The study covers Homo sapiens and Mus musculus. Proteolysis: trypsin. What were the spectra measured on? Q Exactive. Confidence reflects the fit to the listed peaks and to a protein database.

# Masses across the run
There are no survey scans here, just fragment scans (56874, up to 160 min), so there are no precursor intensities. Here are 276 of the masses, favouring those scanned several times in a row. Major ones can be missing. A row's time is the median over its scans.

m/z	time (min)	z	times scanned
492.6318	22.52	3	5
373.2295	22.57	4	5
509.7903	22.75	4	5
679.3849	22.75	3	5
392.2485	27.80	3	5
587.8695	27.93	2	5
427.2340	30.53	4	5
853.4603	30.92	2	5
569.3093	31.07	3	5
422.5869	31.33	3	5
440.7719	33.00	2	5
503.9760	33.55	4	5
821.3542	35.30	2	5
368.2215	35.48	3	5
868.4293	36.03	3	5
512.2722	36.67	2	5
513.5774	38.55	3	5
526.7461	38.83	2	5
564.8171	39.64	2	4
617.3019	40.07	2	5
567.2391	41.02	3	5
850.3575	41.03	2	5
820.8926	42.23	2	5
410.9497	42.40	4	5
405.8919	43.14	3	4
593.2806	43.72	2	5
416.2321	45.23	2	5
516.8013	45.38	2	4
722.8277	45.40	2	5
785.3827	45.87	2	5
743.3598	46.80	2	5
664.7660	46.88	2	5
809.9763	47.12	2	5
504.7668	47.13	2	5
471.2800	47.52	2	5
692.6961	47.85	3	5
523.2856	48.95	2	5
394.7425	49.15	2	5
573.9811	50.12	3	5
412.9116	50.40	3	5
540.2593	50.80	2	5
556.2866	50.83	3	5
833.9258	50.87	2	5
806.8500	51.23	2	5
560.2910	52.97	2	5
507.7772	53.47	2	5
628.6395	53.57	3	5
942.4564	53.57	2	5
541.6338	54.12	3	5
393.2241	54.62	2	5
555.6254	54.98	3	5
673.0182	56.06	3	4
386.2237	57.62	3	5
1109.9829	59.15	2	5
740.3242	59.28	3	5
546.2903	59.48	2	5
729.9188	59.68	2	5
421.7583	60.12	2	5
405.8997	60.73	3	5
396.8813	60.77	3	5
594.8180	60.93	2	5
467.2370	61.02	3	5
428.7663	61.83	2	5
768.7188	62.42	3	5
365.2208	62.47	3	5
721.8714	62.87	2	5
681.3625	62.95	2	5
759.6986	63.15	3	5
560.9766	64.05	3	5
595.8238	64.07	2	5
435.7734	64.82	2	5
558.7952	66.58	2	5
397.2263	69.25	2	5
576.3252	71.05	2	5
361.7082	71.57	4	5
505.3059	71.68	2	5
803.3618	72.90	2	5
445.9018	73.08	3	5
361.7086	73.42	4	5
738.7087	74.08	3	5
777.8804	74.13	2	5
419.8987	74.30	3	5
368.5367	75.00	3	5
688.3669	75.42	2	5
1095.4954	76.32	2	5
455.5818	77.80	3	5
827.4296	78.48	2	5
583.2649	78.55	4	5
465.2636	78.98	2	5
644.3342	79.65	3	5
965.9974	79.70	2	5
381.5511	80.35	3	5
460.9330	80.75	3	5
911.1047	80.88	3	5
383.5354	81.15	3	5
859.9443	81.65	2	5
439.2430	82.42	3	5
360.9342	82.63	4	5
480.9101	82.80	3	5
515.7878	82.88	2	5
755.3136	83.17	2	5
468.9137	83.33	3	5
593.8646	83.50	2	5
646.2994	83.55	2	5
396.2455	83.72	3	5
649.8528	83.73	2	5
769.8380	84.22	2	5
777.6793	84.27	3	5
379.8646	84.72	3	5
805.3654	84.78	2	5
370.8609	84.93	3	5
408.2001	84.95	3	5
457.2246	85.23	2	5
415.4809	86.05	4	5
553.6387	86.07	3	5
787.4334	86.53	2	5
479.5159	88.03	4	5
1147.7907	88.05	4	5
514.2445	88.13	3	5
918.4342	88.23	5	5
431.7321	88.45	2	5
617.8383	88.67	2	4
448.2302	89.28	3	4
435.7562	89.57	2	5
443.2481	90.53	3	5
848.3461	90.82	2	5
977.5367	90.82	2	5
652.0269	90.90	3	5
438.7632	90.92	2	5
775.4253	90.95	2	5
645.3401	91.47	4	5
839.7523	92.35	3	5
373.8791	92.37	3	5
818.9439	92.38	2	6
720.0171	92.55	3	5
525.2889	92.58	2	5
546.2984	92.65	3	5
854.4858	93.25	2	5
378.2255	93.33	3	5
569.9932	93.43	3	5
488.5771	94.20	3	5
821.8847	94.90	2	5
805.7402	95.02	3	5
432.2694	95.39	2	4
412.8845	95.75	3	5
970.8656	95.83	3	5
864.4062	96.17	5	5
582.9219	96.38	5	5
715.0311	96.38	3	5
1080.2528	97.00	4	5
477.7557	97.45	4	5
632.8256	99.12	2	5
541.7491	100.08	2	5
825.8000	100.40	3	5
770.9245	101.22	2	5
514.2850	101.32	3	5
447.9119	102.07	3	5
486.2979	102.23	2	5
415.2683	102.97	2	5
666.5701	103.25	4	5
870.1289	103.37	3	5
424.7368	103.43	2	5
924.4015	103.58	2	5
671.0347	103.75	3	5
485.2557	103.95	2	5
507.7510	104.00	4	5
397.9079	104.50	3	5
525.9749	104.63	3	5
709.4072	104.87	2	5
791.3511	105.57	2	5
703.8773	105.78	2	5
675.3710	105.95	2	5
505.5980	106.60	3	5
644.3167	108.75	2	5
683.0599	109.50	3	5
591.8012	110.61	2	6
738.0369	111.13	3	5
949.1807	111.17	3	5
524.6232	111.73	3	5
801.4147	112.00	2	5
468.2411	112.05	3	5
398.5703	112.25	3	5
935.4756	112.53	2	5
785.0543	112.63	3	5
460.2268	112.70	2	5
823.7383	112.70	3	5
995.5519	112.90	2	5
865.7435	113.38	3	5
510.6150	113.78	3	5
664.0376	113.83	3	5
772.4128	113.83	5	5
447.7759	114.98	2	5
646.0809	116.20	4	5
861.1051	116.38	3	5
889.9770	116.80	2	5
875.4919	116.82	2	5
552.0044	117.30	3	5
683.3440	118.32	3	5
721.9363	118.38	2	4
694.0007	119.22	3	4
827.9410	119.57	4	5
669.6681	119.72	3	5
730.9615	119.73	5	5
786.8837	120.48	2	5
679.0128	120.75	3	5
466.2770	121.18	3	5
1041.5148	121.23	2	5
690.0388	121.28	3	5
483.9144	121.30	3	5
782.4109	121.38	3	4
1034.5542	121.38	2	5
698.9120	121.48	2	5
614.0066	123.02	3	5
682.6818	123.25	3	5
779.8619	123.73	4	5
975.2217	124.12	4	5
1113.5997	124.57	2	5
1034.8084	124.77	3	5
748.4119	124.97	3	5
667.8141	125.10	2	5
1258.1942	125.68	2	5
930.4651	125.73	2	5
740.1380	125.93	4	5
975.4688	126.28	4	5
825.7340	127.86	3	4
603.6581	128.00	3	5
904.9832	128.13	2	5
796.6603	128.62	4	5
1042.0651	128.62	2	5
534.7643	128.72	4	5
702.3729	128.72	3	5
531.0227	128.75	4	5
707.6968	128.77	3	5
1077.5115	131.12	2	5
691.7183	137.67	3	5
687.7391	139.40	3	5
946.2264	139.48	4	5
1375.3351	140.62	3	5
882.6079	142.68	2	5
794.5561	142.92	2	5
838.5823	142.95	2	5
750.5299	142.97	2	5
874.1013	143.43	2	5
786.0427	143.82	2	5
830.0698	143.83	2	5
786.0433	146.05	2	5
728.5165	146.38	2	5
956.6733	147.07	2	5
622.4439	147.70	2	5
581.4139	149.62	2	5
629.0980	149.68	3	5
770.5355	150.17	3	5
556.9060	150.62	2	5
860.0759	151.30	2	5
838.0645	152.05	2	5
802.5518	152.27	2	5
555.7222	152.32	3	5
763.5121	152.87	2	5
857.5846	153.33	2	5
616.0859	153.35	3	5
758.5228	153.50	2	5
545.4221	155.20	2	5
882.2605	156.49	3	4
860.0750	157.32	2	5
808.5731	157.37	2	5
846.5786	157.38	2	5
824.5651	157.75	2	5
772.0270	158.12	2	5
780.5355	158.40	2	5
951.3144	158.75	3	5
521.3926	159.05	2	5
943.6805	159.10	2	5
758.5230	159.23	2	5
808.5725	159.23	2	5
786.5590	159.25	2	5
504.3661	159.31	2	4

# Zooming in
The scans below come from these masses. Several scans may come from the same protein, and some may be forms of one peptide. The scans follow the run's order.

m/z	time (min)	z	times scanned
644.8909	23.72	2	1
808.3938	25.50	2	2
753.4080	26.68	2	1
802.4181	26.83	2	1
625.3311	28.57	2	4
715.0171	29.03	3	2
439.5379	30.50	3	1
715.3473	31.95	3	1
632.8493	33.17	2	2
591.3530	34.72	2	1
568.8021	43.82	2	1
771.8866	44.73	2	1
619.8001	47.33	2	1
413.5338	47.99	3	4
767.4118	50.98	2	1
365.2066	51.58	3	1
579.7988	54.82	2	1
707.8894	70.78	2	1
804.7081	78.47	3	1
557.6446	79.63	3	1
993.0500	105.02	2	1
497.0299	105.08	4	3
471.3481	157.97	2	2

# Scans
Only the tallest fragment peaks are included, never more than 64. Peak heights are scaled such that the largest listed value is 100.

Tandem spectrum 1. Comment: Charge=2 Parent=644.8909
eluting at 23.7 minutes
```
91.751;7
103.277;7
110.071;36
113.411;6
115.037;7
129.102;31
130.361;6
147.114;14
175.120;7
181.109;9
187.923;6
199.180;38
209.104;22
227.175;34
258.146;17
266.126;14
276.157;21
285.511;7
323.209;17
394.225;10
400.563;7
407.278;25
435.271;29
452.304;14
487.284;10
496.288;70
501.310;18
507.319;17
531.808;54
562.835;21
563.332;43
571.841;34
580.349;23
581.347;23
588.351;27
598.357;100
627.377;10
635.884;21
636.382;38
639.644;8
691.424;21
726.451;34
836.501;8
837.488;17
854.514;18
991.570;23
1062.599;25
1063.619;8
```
Candidate sequences:
* LLAHQKPPKEK	99%
Source protein: ATP-dependent 6-phosphofructokinase, liver type (PFKL, P17858)
Assignments:
147.114  y1
276.157  y2
501.310  y4
598.357  y5
726.451  y6
854.514  y7
991.570  y8
496.288  y8++
1062.599  y9
531.808  y9++
588.351  y10++
227.175  b2
435.271  b4
563.332  b5
691.424  b6
507.319  b9++
571.841  b10++
129.102  y1-H2O
258.146  y2-H2O
580.349  y5-H2O
836.501  y7-H2O
837.488  y7-NH3
487.284  y8-H2O++
562.835  b10-H2O++
199.180  a2
407.278  a4
635.884  prec-H2O++
636.382  prec-NH3++
181.109  internal AH-CO
209.104  internal AH
266.126  internal HQ
323.209  internal KPP
110.071  imm. H

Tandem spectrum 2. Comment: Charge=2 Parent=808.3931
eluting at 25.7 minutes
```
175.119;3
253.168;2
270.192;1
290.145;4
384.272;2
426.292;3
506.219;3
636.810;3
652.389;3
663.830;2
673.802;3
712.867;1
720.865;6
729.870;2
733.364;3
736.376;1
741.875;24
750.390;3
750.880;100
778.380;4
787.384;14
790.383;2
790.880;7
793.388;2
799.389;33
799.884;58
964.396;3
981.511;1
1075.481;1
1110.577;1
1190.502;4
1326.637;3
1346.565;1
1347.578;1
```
Candidate sequences:
* LRRPEGASNESERD	99%
Source protein: Peroxisomal membrane protein PEX14 (PEX14, O75381)
Assignments:
290.145  y2
506.219  y4
964.396  y9
1190.502  y11
673.802  y12++
270.192  b2
426.292  b3
652.389  b5
981.511  b9
1326.637  b12
663.830  b12++
741.875  b13++
253.168  b2-NH3
733.364  b13-NH3++
799.389  prec-H2O++
799.884  prec-NH3++

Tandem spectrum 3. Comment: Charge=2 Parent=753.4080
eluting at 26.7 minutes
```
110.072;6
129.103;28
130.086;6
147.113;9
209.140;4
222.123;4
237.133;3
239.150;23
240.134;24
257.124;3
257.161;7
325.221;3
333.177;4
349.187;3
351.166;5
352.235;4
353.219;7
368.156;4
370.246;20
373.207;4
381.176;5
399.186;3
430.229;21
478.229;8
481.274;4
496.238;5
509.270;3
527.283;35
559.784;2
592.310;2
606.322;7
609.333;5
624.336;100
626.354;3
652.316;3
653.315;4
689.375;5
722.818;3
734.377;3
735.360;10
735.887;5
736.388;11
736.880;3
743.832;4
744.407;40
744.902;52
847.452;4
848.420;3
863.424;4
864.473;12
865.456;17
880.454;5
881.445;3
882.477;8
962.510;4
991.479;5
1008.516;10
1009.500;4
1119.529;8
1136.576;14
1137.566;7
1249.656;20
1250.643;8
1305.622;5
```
Candidate sequences:
* QKIQQQQPPPGEK	99%
Source protein: Valine--tRNA ligase (VARS1, P26640)
Assignments:
147.113  y1
333.177  y3
430.229  y4
527.283  y5
624.336  y6
880.454  y8
1008.516  y9
1136.576  y10
1249.656  y11
689.375  y12++
257.161  b2
370.246  b3
626.354  b5
882.477  b7
129.103  y1-H2O
130.086  y1-NH3
509.270  y5-H2O
606.322  y6-H2O
734.377  y7-H2O
735.360  y7-NH3
863.424  y8-NH3
991.479  y9-NH3
1119.529  y10-NH3
559.784  y10-H2O++
239.150  b2-H2O
240.134  b2-NH3
352.235  b3-H2O
353.219  b3-NH3
481.274  b4-NH3
609.333  b5-NH3
864.473  b7-H2O
865.456  b7-NH3
962.510  b8-NH3
744.407  prec-H2O++
744.902  prec-NH3++
257.124  internal QQ
349.187  internal PPPG
381.176  internal PPGE
478.229  internal PPPGE

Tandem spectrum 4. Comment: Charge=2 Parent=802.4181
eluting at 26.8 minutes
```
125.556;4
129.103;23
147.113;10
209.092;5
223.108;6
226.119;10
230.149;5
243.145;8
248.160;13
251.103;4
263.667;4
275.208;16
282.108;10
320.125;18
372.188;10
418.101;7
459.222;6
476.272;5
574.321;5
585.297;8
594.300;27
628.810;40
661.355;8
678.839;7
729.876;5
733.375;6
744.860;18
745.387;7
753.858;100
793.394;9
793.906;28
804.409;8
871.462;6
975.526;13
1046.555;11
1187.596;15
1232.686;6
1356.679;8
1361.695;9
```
Candidate sequences:
* NKESVNKAQEEVTK	99%
Source protein: Structural maintenance of chromosomes protein 2 (SMC2, O95347)
Assignments:
147.113  y1
248.160  y2
476.272  y4
733.375  y6
804.409  y7
1046.555  y9
1361.695  y12
745.387  y13++
243.145  b2
372.188  b3
459.222  b4
871.462  b8
1356.679  b12
678.839  b12++
129.103  y1-H2O
230.149  y2-H2O
226.119  b2-NH3
793.906  prec-NH3++

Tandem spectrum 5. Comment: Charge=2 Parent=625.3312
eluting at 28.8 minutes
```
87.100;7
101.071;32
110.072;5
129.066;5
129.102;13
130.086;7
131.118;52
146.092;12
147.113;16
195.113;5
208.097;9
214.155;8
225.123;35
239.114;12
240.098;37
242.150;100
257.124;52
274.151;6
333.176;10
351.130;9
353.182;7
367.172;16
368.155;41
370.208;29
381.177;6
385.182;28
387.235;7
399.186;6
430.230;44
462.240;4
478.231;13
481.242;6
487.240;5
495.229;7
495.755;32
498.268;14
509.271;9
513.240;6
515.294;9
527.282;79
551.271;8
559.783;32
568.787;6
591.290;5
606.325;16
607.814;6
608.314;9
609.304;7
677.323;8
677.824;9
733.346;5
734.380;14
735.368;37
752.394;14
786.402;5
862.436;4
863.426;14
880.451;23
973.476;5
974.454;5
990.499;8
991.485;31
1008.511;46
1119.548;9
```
Against scan 3, this peptide measures about 256.15 Da lighter. Shared peaks include that scan's y1, y3, y4, y5, y8 and y9. Moved by the same mass: that scan's b5 to 370.208 (b3 here).
Candidate sequences:
* IQQQQPPPGEK	99%
Source protein: Valine--tRNA ligase (VARS1, P26640)
Assignments:
147.113  y1
333.176  y3
430.230  y4
527.282  y5
752.394  y7
880.451  y8
1008.511  y9
568.787  y10++
242.150  b2
370.208  b3
498.268  b4
129.102  y1-H2O
130.086  y1-NH3
509.271  y5-H2O
606.325  y6-H2O
734.380  y7-H2O
735.368  y7-NH3
862.436  y8-H2O
863.426  y8-NH3
990.499  y9-H2O
991.485  y9-NH3
495.755  y9-H2O++
1119.548  y10-NH3
559.783  y10-H2O++
225.123  b2-NH3
353.182  b3-NH3
481.242  b4-NH3
608.314  b5-H2O
609.304  b5-NH3
214.155  a2
195.113  internal PP
257.124  internal QQ
381.177  internal PPGE
385.182  internal QQQ
478.231  internal PPPGE
513.240  internal QQQQ
101.071  imm. Q

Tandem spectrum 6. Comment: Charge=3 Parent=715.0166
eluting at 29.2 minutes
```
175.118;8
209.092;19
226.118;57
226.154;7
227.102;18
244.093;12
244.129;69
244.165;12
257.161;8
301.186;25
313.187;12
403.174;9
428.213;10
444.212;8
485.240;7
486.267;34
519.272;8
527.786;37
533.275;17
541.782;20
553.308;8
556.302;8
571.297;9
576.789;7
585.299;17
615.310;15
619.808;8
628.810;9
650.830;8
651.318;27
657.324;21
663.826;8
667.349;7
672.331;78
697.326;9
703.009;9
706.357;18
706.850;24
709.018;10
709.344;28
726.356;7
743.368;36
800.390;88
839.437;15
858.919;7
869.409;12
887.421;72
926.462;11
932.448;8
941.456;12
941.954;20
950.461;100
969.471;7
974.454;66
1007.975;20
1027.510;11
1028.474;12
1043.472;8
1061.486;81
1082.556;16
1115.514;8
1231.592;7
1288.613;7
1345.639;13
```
Candidate sequences:
* KDPSKNQGGGLSSSGAGEGQGPK	99%
Source protein: Bifunctional glutamate/proline--tRNA ligase (EPRS1, P07814)
Assignments:
244.165  y2
301.186  y3
486.267  y5
615.310  y6
672.331  y7
743.368  y8
800.390  y9
887.421  y10
444.212  y10++
974.454  y11
1061.486  y12
1231.592  y14
1288.613  y15
1345.639  y16
1007.975  y22++
244.129  b2
428.213  b4
969.471  b10
485.240  b10++
1082.556  b11
541.782  b11++
585.299  b12++
628.810  b13++
226.154  y2-H2O
869.409  y10-H2O
1043.472  y12-H2O
941.954  y21-NH3++
226.118  b2-H2O
227.102  b2-NH3
533.275  b11-NH3++
576.789  b12-NH3++
619.808  b13-H2O++
313.187  a3
709.018  prec-H2O+++
709.344  prec-NH3+++
244.093  internal GEG

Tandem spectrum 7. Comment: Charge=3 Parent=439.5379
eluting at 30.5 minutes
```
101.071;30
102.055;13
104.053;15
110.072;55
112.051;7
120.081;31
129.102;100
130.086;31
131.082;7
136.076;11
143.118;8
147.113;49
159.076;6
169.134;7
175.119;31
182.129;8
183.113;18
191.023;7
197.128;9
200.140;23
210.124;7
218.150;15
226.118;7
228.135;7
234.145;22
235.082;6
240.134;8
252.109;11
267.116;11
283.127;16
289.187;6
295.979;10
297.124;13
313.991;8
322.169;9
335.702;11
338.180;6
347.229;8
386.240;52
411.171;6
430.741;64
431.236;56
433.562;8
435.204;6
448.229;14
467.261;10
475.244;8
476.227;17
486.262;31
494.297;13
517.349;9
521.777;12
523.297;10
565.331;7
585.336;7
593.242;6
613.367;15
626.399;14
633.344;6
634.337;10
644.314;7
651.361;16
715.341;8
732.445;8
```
Candidate sequences: unassigned

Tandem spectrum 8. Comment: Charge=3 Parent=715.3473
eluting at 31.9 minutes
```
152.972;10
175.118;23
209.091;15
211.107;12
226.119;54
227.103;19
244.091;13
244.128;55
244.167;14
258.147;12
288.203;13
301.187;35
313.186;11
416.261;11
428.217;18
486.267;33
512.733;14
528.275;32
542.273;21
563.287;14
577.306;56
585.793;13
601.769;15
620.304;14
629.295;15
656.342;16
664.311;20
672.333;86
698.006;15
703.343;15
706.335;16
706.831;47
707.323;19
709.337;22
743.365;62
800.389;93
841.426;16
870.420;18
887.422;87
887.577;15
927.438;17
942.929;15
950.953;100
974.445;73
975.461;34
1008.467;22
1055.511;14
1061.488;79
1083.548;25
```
Compared with scan 6, this peptide measures about 0.99 Da heavier. The peaks in common include that scan's y3, y5, y7, y8, y9, y10, y11 and y12. Shifted by that mass, divided by the ion's charge: that scan's b11 to 1083.548, b11++ to 542.273, b12++ to 585.793, b13++ to 629.295, y22++ to 1008.467.
Candidate sequences:
* KDPSKN(deam)QGGGLSSSGAGEGQGPK	75%
* KDPSKNQ(deam)GGGLSSSGAGEGQGPK	15%
Too few site-determining ions to place the modification firmly.
Source protein: Bifunctional glutamate/proline--tRNA ligase (EPRS1, P07814)
Assignments for the leading candidate:
244.167  y2
301.187  y3
486.267  y5
672.333  y7
743.365  y8
800.389  y9
887.422  y10
974.445  y11
1061.488  y12
1008.467  y22++
244.128  b2
428.217  b4
1083.548  b11
542.273  b11++
585.793  b12++
629.295  b13++
950.953  b21++
226.119  b2-H2O
227.103  b2-NH3
620.304  b13-H2O++
664.311  b14-NH3++
313.186  a3
709.337  prec-H2O+++
244.091  internal N(deam)Q
258.147  internal GLS

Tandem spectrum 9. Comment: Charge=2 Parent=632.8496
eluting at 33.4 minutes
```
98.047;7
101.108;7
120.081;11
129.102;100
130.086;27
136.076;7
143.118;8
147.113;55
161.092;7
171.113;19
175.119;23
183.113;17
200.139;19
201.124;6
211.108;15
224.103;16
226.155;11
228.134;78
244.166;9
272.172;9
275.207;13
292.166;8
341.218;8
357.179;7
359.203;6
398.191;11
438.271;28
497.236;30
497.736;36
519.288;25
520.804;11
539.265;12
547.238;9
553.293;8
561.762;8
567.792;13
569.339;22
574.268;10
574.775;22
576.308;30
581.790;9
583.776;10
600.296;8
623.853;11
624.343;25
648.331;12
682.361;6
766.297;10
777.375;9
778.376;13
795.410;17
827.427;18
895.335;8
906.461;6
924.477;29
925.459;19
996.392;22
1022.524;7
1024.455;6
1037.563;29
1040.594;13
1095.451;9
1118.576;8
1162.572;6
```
Candidate sequences:
* LNLENKDYKK	99%
Source protein: Bifunctional glutamate/proline--tRNA ligase (EPRS1, P07814)
Assignments:
147.113  y1
275.207  y2
438.271  y3
553.293  y4
924.477  y7
1037.563  y8
519.288  y8++
576.308  y9++
228.134  b2
341.218  b3
827.427  b7
1118.576  b9
129.102  y1-H2O
130.086  y1-NH3
906.461  y7-H2O
567.792  y9-NH3++
211.108  b2-NH3
200.139  a2
292.166  internal YK
357.179  internal NLE
101.108  imm. K
136.076  imm. Y

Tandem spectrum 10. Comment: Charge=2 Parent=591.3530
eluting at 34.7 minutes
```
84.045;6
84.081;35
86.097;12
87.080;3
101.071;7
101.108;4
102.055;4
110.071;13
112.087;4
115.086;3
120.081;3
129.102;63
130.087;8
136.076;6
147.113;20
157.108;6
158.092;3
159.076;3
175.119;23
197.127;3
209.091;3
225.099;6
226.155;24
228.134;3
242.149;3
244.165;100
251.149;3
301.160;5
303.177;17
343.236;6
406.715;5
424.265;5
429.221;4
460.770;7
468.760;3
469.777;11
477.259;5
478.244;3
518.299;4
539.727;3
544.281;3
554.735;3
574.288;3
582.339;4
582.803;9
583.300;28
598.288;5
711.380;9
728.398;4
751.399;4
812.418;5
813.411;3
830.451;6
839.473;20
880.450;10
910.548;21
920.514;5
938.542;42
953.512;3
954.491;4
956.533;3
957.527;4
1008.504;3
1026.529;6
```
Candidate sequences:
* SGRPAELKVPK	99%
Source protein: Calmodulin-regulated spectrin-associated protein 1 (CAMSAP1, Q5T5Y3)
Assignments:
147.113  y1
244.165  y2
343.236  y3
301.160  b3
598.288  b6
711.380  b7
839.473  b8
938.542  b9
469.777  b9++
518.299  b10++
129.102  y1-H2O
130.087  y1-NH3
226.155  y2-H2O
460.770  b9-H2O++
910.548  a9
582.339  prec-H2O++
84.045  imm. E-H2O
84.081  imm. K-NH3
86.097  imm. L/I
101.108  imm. K
102.055  imm. E
112.087  imm. R-NH3

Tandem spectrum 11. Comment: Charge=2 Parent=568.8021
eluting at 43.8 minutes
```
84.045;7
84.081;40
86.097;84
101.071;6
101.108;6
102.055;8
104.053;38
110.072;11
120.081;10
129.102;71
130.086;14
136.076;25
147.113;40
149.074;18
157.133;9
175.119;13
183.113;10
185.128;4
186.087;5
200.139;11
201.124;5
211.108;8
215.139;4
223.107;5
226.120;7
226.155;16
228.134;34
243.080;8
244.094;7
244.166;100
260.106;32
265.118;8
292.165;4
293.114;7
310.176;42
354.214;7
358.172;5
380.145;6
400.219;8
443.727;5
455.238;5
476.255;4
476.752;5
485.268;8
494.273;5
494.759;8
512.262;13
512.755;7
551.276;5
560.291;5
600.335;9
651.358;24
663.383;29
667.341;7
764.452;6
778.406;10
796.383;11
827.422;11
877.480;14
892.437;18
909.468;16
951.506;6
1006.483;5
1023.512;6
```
Relative to scan 9, this peptide measures about 128.10 Da lighter. Shared peaks include scan 9's b2, b7 and y1. Moved by the same mass, divided by the ion's charge: that scan's y3 to 310.176 (y2 here), y7 to 796.383 (y6 here), y8 to 909.468 (y7 here), y8++ to 455.238 (y7++ here), y9++ to 512.262 (y8++ here).
Candidate sequences:
* LNLENKDYK	99%
Source protein: Bifunctional glutamate/proline--tRNA ligase (EPRS1, P07814)
Assignments:
147.113  y1
310.176  y2
667.341  y5
796.383  y6
909.468  y7
455.238  y7++
1023.512  y8
512.262  y8++
228.134  b2
827.422  b7
129.102  y1-H2O
130.086  y1-NH3
292.165  y2-H2O
892.437  y7-NH3
1006.483  y8-NH3
211.108  b2-NH3
200.139  a2
560.291  prec-NH3++
358.172  internal NKD
485.268  internal LENK
84.045  imm. E-H2O
84.081  imm. K-NH3
86.097  imm. L/I
101.108  imm. K
102.055  imm. E
136.076  imm. Y

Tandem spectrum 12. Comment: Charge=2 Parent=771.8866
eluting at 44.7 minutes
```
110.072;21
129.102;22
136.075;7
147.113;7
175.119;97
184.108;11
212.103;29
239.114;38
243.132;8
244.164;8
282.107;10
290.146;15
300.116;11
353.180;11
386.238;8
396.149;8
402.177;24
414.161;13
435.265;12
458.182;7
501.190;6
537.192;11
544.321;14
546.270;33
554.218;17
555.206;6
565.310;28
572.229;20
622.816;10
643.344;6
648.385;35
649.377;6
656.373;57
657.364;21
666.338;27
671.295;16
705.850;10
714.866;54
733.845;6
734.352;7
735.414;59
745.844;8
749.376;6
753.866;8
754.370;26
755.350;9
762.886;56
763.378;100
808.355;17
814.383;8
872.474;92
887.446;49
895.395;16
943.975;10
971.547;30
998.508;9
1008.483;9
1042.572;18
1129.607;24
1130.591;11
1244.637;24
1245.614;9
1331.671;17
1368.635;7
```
Candidate sequences:
* NPSDSAVHSPFTKR	99%
Source protein: Ubiquitin-associated protein 2-like (UBAP2L, Q14157)
Assignments:
175.119  y1
648.385  y5
735.414  y6
872.474  y7
971.547  y8
1042.572  y9
1129.607  y10
565.310  y10++
1244.637  y11
622.816  y11++
1331.671  y12
666.338  y12++
714.866  y13++
212.103  b2
414.161  b4
501.190  b5
572.229  b6
671.295  b7
808.355  b8
895.395  b9
1368.635  b13
705.850  y13-H2O++
282.107  b3-NH3
396.149  b4-H2O
554.218  b6-H2O
555.206  b6-NH3
184.108  a2
762.886  prec-H2O++
763.378  prec-NH3++
300.116  internal PSD
110.072  imm. H

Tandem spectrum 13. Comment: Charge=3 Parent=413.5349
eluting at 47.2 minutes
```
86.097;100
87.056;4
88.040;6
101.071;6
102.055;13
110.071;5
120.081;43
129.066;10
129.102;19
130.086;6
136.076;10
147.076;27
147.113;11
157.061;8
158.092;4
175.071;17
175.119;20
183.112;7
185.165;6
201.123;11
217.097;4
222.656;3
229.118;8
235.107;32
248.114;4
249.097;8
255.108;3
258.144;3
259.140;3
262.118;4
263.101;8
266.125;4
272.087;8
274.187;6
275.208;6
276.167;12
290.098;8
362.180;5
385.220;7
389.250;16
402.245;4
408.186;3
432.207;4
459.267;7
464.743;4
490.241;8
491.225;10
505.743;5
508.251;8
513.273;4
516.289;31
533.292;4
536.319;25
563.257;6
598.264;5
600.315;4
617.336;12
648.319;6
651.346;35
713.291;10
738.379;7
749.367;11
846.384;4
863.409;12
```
Candidate sequences:
* LDFNTDEEKK	99%
Source protein: Exosome RNA helicase MTR4 (MTREX, P42285)
Assignments:
147.113  y1
275.208  y2
533.292  y4
648.319  y5
749.367  y6
863.409  y7
432.207  y7++
505.743  y8++
563.257  y9++
229.118  b2
129.102  y1-H2O
130.086  y1-NH3
258.144  y4-H2O++
846.384  y7-NH3
201.123  a2
86.097  imm. L/I
87.056  imm. N
88.040  imm. D
102.055  imm. E
120.081  imm. F
Probable second peptide in the scan: QHLEITGGQVR (3+, m/z 413.23): y1 175.119, b2 266.125, y2 274.187, y3 402.245, y4 459.267, b4 508.251, y5 516.289, y6 617.336

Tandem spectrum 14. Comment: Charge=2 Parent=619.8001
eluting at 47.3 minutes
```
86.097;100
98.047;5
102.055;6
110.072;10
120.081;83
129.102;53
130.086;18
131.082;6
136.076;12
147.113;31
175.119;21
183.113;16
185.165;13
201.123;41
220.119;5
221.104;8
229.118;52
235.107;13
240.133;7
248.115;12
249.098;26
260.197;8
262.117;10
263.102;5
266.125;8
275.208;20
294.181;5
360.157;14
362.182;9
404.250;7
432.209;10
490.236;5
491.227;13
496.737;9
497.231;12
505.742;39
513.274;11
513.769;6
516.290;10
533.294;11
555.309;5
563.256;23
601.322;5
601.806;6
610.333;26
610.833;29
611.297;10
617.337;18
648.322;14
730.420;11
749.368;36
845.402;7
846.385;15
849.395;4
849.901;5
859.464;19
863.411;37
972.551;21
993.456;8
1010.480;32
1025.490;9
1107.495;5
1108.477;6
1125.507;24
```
Same neutral mass as scan 13, in a different charge state and at about the same time. Recurring here: scan 13's y2, y4, y5, y6, y7, y7++, y8++ and y9++.
Candidate sequences:
* LDFNTDEEKK	99%
Source protein: Exosome RNA helicase MTR4 (MTREX, P42285)
Assignments:
147.113  y1
275.208  y2
404.250  y3
533.294  y4
648.322  y5
749.368  y6
863.411  y7
432.209  y7++
1010.480  y8
505.742  y8++
1125.507  y9
563.256  y9++
229.118  b2
129.102  y1-H2O
130.086  y1-NH3
845.402  y7-H2O
846.385  y7-NH3
993.456  y8-NH3
496.737  y8-H2O++
497.231  y8-NH3++
1107.495  y9-H2O
1108.477  y9-NH3
201.123  a2
235.107  internal DF-CO
262.117  internal FN
263.102  internal DF
86.097  imm. L/I
102.055  imm. E
120.081  imm. F

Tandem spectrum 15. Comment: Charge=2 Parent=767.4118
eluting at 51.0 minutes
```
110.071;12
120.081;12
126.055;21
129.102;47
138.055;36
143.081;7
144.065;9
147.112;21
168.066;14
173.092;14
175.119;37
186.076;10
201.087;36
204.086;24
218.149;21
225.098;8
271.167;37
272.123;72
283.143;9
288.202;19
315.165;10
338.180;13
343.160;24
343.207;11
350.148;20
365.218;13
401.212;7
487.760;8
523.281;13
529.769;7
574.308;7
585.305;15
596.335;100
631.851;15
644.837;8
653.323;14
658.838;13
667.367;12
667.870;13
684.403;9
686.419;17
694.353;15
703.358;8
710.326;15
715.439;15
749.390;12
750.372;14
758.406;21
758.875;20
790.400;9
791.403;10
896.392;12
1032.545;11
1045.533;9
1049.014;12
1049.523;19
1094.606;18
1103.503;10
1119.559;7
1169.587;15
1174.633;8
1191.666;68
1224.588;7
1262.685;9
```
Candidate sequences:
* AEAAPPLRPEHFAK	99%
Source protein: Calmodulin-regulated spectrin-associated protein 1 (CAMSAP1, Q5T5Y3)
Assignments:
147.112  y1
218.149  y2
365.218  y3
1094.606  y9
1191.666  y10
596.335  y10++
1262.685  y11
631.851  y11++
667.367  y12++
201.087  b2
272.123  b3
343.160  b4
1032.545  b10
585.305  b11++
658.838  b12++
694.353  b13++
129.102  y1-H2O
1174.633  y10-NH3
173.092  a2
315.165  a4
758.406  prec-H2O++
143.081  internal AA
110.071  imm. H
120.081  imm. F
667.870  y12++ isotope

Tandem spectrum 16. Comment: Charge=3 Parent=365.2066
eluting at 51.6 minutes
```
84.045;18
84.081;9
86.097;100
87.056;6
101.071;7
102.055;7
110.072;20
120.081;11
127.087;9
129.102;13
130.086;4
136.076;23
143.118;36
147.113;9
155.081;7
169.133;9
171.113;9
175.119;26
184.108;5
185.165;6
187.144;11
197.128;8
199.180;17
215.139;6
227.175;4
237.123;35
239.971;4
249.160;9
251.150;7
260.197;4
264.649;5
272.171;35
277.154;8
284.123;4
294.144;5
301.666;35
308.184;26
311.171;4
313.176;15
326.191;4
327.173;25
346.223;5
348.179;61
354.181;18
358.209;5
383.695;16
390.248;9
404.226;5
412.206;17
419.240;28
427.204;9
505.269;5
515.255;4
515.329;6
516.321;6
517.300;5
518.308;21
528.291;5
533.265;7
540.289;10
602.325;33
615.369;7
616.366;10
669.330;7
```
Candidate sequences:
* DPILYLFGR	40%
* TYLLPDKSR via the M+1 peak	25%
* none of these	35%
The fragments do not clearly separate these candidates.
Source protein: Testis-expressed protein 2 (Tex2, Q6ZPJ0, Mus musculus), if the peptide is right
Assignments for the leading candidate:
175.119  y1
602.325  b5
86.097  imm. L/I
120.081  imm. F
136.076  imm. Y

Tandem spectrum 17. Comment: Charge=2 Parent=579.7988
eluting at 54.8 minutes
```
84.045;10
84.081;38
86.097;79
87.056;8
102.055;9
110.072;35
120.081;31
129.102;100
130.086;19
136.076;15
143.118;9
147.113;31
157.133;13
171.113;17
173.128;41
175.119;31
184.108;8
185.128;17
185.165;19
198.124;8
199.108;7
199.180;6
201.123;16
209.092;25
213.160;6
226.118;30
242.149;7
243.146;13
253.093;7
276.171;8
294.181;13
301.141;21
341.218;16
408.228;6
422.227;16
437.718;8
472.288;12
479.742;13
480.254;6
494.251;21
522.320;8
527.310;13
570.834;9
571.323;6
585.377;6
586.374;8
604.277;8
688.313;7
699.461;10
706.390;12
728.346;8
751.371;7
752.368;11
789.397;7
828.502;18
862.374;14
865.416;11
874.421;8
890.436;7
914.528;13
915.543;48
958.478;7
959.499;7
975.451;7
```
Candidate sequences:
* SLDHQGINFK	75%
* SLDHQAVNFK	25%
The fragments do not clearly separate these candidates.
Source protein: Paired amphipathic helix protein Sin3a (SIN3A, Q96ST3), if the peptide is right
Assignments for the leading candidate:
147.113  y1
294.181  y2
408.228  y3
706.390  y6
422.227  y7++
958.478  y8
479.742  y8++
201.123  b2
751.371  b7
865.416  b8
129.102  y1-H2O
130.086  y1-NH3
276.171  y2-H2O
173.128  a2
84.045  imm. Q-NH3
84.081  imm. K-NH3
86.097  imm. L/I
87.056  imm. N
110.072  imm. H
120.081  imm. F

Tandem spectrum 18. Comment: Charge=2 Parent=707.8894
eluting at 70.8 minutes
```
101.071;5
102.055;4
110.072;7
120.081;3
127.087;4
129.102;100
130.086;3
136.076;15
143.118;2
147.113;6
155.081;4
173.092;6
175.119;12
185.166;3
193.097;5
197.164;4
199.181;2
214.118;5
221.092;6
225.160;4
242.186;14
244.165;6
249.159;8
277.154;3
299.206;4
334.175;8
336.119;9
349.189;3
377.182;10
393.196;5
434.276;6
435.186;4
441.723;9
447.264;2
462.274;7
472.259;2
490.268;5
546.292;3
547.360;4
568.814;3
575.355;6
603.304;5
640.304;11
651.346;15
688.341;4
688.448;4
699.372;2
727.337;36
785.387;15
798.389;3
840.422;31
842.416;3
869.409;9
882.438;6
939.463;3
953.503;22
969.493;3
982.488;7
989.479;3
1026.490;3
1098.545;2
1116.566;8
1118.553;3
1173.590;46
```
Candidate sequences:
* LKGYLISGSSYAR	99%
Source protein: Cullin-associated NEDD8-dissociated protein 1 (CAND1, Q86VP6)
Assignments:
175.119  y1
640.304  y6
727.337  y7
840.422  y8
953.503  y9
1116.566  y10
1173.590  y11
651.346  y12++
242.186  b2
299.206  b3
462.274  b4
575.355  b5
225.160  b2-NH3
434.276  a4
547.360  a5
699.372  prec-NH3++
193.097  internal GY-CO
221.092  internal GY
334.175  internal GYL
349.189  internal KGY
447.264  internal GYLI
136.076  imm. Y
Probable second peptide in the scan: LYQGHLQEESGPPPESMPK (3+, m/z 708.67): y1 147.113, y2 244.165, b2 277.154, y7 785.387, y8 882.438, y9 939.463, y10 1026.490

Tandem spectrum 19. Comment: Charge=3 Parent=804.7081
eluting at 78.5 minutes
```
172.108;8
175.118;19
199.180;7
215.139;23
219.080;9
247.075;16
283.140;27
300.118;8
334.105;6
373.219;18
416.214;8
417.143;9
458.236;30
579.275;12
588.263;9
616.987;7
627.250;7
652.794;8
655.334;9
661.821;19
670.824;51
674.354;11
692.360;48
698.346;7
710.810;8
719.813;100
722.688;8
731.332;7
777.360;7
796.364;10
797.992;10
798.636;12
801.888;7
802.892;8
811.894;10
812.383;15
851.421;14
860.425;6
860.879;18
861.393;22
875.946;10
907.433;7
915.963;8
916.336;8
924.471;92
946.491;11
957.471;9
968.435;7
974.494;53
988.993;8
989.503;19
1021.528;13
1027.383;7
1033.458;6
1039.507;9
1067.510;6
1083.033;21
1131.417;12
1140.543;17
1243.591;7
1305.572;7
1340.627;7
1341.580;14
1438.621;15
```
Candidate sequences:
* TGKEYIPGQPPLSQSSDSS(ph)PTR	70%
* TGKEYIPGQPPLSQSSDS(ph)SPTR	25%
Too few site-determining ions to place the modification firmly.
Source protein: Bifunctional glutamate/proline--tRNA ligase (EPRS1, P07814)
Assignments for the leading candidate:
175.118  y1
373.219  y3
627.250  y5
916.336  y8
1438.621  y13
719.813  y13++
860.879  y16++
416.214  b4
579.275  b5
692.360  b6
974.494  b9
731.332  y7-H3PO4
1033.458  y10-H3PO4
1243.591  y12-H3PO4
670.824  y13-H3PO4++
710.810  y13-H2O++
811.894  y16-H3PO4++
674.354  b6-H2O
957.471  b9-NH3
283.140  internal PGQ

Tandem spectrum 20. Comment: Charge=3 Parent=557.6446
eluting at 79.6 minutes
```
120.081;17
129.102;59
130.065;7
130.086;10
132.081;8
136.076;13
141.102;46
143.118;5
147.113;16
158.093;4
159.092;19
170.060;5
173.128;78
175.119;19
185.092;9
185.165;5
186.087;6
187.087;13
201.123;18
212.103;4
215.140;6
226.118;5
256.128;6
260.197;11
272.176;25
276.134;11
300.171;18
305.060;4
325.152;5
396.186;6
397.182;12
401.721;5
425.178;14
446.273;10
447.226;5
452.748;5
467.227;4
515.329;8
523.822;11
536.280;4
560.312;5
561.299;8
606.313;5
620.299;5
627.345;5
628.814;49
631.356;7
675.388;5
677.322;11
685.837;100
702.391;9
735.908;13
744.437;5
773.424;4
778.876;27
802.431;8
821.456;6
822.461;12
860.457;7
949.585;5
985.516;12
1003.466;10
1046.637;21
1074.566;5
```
Candidate sequences:
* SITDAHPPGTAILHIK	90%
Source protein: Vacuolar protein sorting-associated protein 8 homolog (VPS8, Q8N3P4)
Assignments:
147.113  y1
260.197  y2
949.585  y9
1046.637  y10
523.822  y10++
735.908  y14++
201.123  b2
129.102  y1-H2O
130.086  y1-NH3
173.128  a2
256.128  internal PGT
425.178  internal TDAH

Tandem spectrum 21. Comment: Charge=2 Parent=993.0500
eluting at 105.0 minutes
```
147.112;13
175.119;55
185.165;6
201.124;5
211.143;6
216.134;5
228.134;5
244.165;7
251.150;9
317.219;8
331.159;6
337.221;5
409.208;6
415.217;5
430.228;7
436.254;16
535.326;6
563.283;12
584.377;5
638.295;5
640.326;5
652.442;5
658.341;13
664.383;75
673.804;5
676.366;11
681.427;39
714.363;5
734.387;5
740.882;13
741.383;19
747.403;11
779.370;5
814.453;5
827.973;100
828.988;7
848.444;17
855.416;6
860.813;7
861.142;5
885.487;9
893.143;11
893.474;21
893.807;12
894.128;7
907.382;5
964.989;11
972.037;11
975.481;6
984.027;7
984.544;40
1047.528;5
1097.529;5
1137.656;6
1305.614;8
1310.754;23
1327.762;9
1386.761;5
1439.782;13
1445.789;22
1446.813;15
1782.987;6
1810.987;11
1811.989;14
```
Candidate sequences:
* SKDVVEPLLRPQWYVR	90%
Source protein: Valine--tRNA ligase (VARS1, P26640)
Assignments:
175.119  y1
848.444  y6
1327.762  y10
664.383  y10++
827.973  y13++
885.487  y14++
216.134  b2
331.159  b3
430.228  b4
658.341  b6
1137.656  b10
1810.987  b15
1439.782  y11-NH3
640.326  b6-H2O
1782.987  a15
984.544  prec-NH3++
211.143  internal PL
1811.989  b15 isotope

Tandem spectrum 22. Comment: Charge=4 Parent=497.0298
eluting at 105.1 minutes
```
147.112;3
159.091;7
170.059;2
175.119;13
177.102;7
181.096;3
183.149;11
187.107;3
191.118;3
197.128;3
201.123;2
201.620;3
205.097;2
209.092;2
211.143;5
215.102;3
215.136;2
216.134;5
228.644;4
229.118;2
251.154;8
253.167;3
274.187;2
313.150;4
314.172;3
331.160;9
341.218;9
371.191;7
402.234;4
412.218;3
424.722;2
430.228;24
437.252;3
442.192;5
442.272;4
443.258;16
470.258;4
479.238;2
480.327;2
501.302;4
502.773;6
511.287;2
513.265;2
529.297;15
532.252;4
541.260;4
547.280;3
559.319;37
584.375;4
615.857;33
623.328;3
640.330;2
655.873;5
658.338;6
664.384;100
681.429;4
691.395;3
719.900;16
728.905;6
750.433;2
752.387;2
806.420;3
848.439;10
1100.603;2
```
The same neutral mass as scan 21, in a different charge state and at about the same time. The peaks in common include that scan's b2, b3, b4, b6, y1, y6 and y10++.
Candidate sequences:
* SKDVVEPLLRPQWYVR	99%
Source protein: Valine--tRNA ligase (VARS1, P26640)
Assignments:
175.119  y1
274.187  y2
437.252  y3
623.328  y4
848.439  y6
424.722  y6++
502.773  y7++
559.319  y8++
615.857  y9++
664.384  y10++
443.258  y10+++
728.905  y11++
216.134  b2
331.160  b3
430.228  b4
529.297  b5
658.338  b6
1100.603  y8-NH3
655.873  y10-NH3++
719.900  y11-H2O++
313.150  b3-H2O
412.218  b4-H2O
511.287  b5-H2O
640.330  b6-H2O
402.234  a4
501.302  a5
183.149  internal PL-CO
187.107  internal DV-CO
201.123  internal VE-CO
211.143  internal PL
215.102  internal DV
229.118  internal VE
314.172  internal DVV
480.327  internal PLLR
159.091  imm. W

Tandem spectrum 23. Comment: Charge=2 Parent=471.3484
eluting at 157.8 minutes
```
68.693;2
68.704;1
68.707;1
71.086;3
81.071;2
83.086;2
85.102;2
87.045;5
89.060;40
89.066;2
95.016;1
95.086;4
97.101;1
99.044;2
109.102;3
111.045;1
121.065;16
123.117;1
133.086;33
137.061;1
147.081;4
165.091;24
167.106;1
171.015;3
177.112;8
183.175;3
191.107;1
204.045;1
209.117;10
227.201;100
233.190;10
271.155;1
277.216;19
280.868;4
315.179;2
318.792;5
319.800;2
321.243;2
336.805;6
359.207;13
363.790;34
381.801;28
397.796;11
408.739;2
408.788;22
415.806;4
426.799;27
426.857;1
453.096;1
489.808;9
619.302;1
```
Candidate sequences: no confident match

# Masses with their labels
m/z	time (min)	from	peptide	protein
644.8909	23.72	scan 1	LLAHQKPPKEK	PFKL
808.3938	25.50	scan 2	LRRPEGASNESERD	PEX14
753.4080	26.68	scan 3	QKIQQQQPPPGEK	VARS1
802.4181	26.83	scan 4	NKESVNKAQEEVTK	SMC2
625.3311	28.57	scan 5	IQQQQPPPGEK	VARS1
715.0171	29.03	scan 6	KDPSKNQGGGLSSSGAGEGQGPK	EPRS1
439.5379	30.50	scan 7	not assigned	-
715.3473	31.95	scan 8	KDPSKN(deam)QGGGLSSSGAGEGQGPK (site uncertain)	EPRS1
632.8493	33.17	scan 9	LNLENKDYKK	EPRS1
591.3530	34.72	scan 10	SGRPAELKVPK	CAMSAP1
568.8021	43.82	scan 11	LNLENKDYK	EPRS1
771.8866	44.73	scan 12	NPSDSAVHSPFTKR	UBAP2L
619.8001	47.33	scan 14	LDFNTDEEKK	MTREX
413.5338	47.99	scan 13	LDFNTDEEKK	MTREX
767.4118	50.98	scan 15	AEAAPPLRPEHFAK	CAMSAP1
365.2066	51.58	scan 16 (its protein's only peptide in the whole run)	DPILYLFGR (only a guess)	Tex2, if the peptide is right (rests on one peptide)
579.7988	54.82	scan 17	SLDHQGINFK (uncertain)	SIN3A, if the peptide is right
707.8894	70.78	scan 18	LKGYLISGSSYAR	CAND1
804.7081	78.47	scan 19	TGKEYIPGQPPLSQSSDSS(ph)PTR (site uncertain)	EPRS1
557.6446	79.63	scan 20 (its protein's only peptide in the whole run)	SITDAHPPGTAILHIK	VPS8 (rests on one peptide)
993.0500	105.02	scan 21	SKDVVEPLLRPQWYVR	VARS1
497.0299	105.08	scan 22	SKDVVEPLLRPQWYVR	VARS1
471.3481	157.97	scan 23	not assigned	-

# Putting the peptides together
- Scans 3, 5, 21 and 22: 3 peptides of Valine--tRNA ligase (VARS1, P26640). These scans cover residues 251-263 and 666-681 of its 1264 residues.
- Scans 6, 8, 9, 11 and 19: 4 peptides of Bifunctional glutamate/proline--tRNA ligase (EPRS1, P07814). These scans cover residues 594-603, 868-889 and 987-1009 of its 1512 residues.
- Scans 10 and 15: 2 peptides of Calmodulin-regulated spectrin-associated protein 1 (CAMSAP1, Q5T5Y3). These scans cover residues 924-937 and 1101-1111 of its 1602 residues.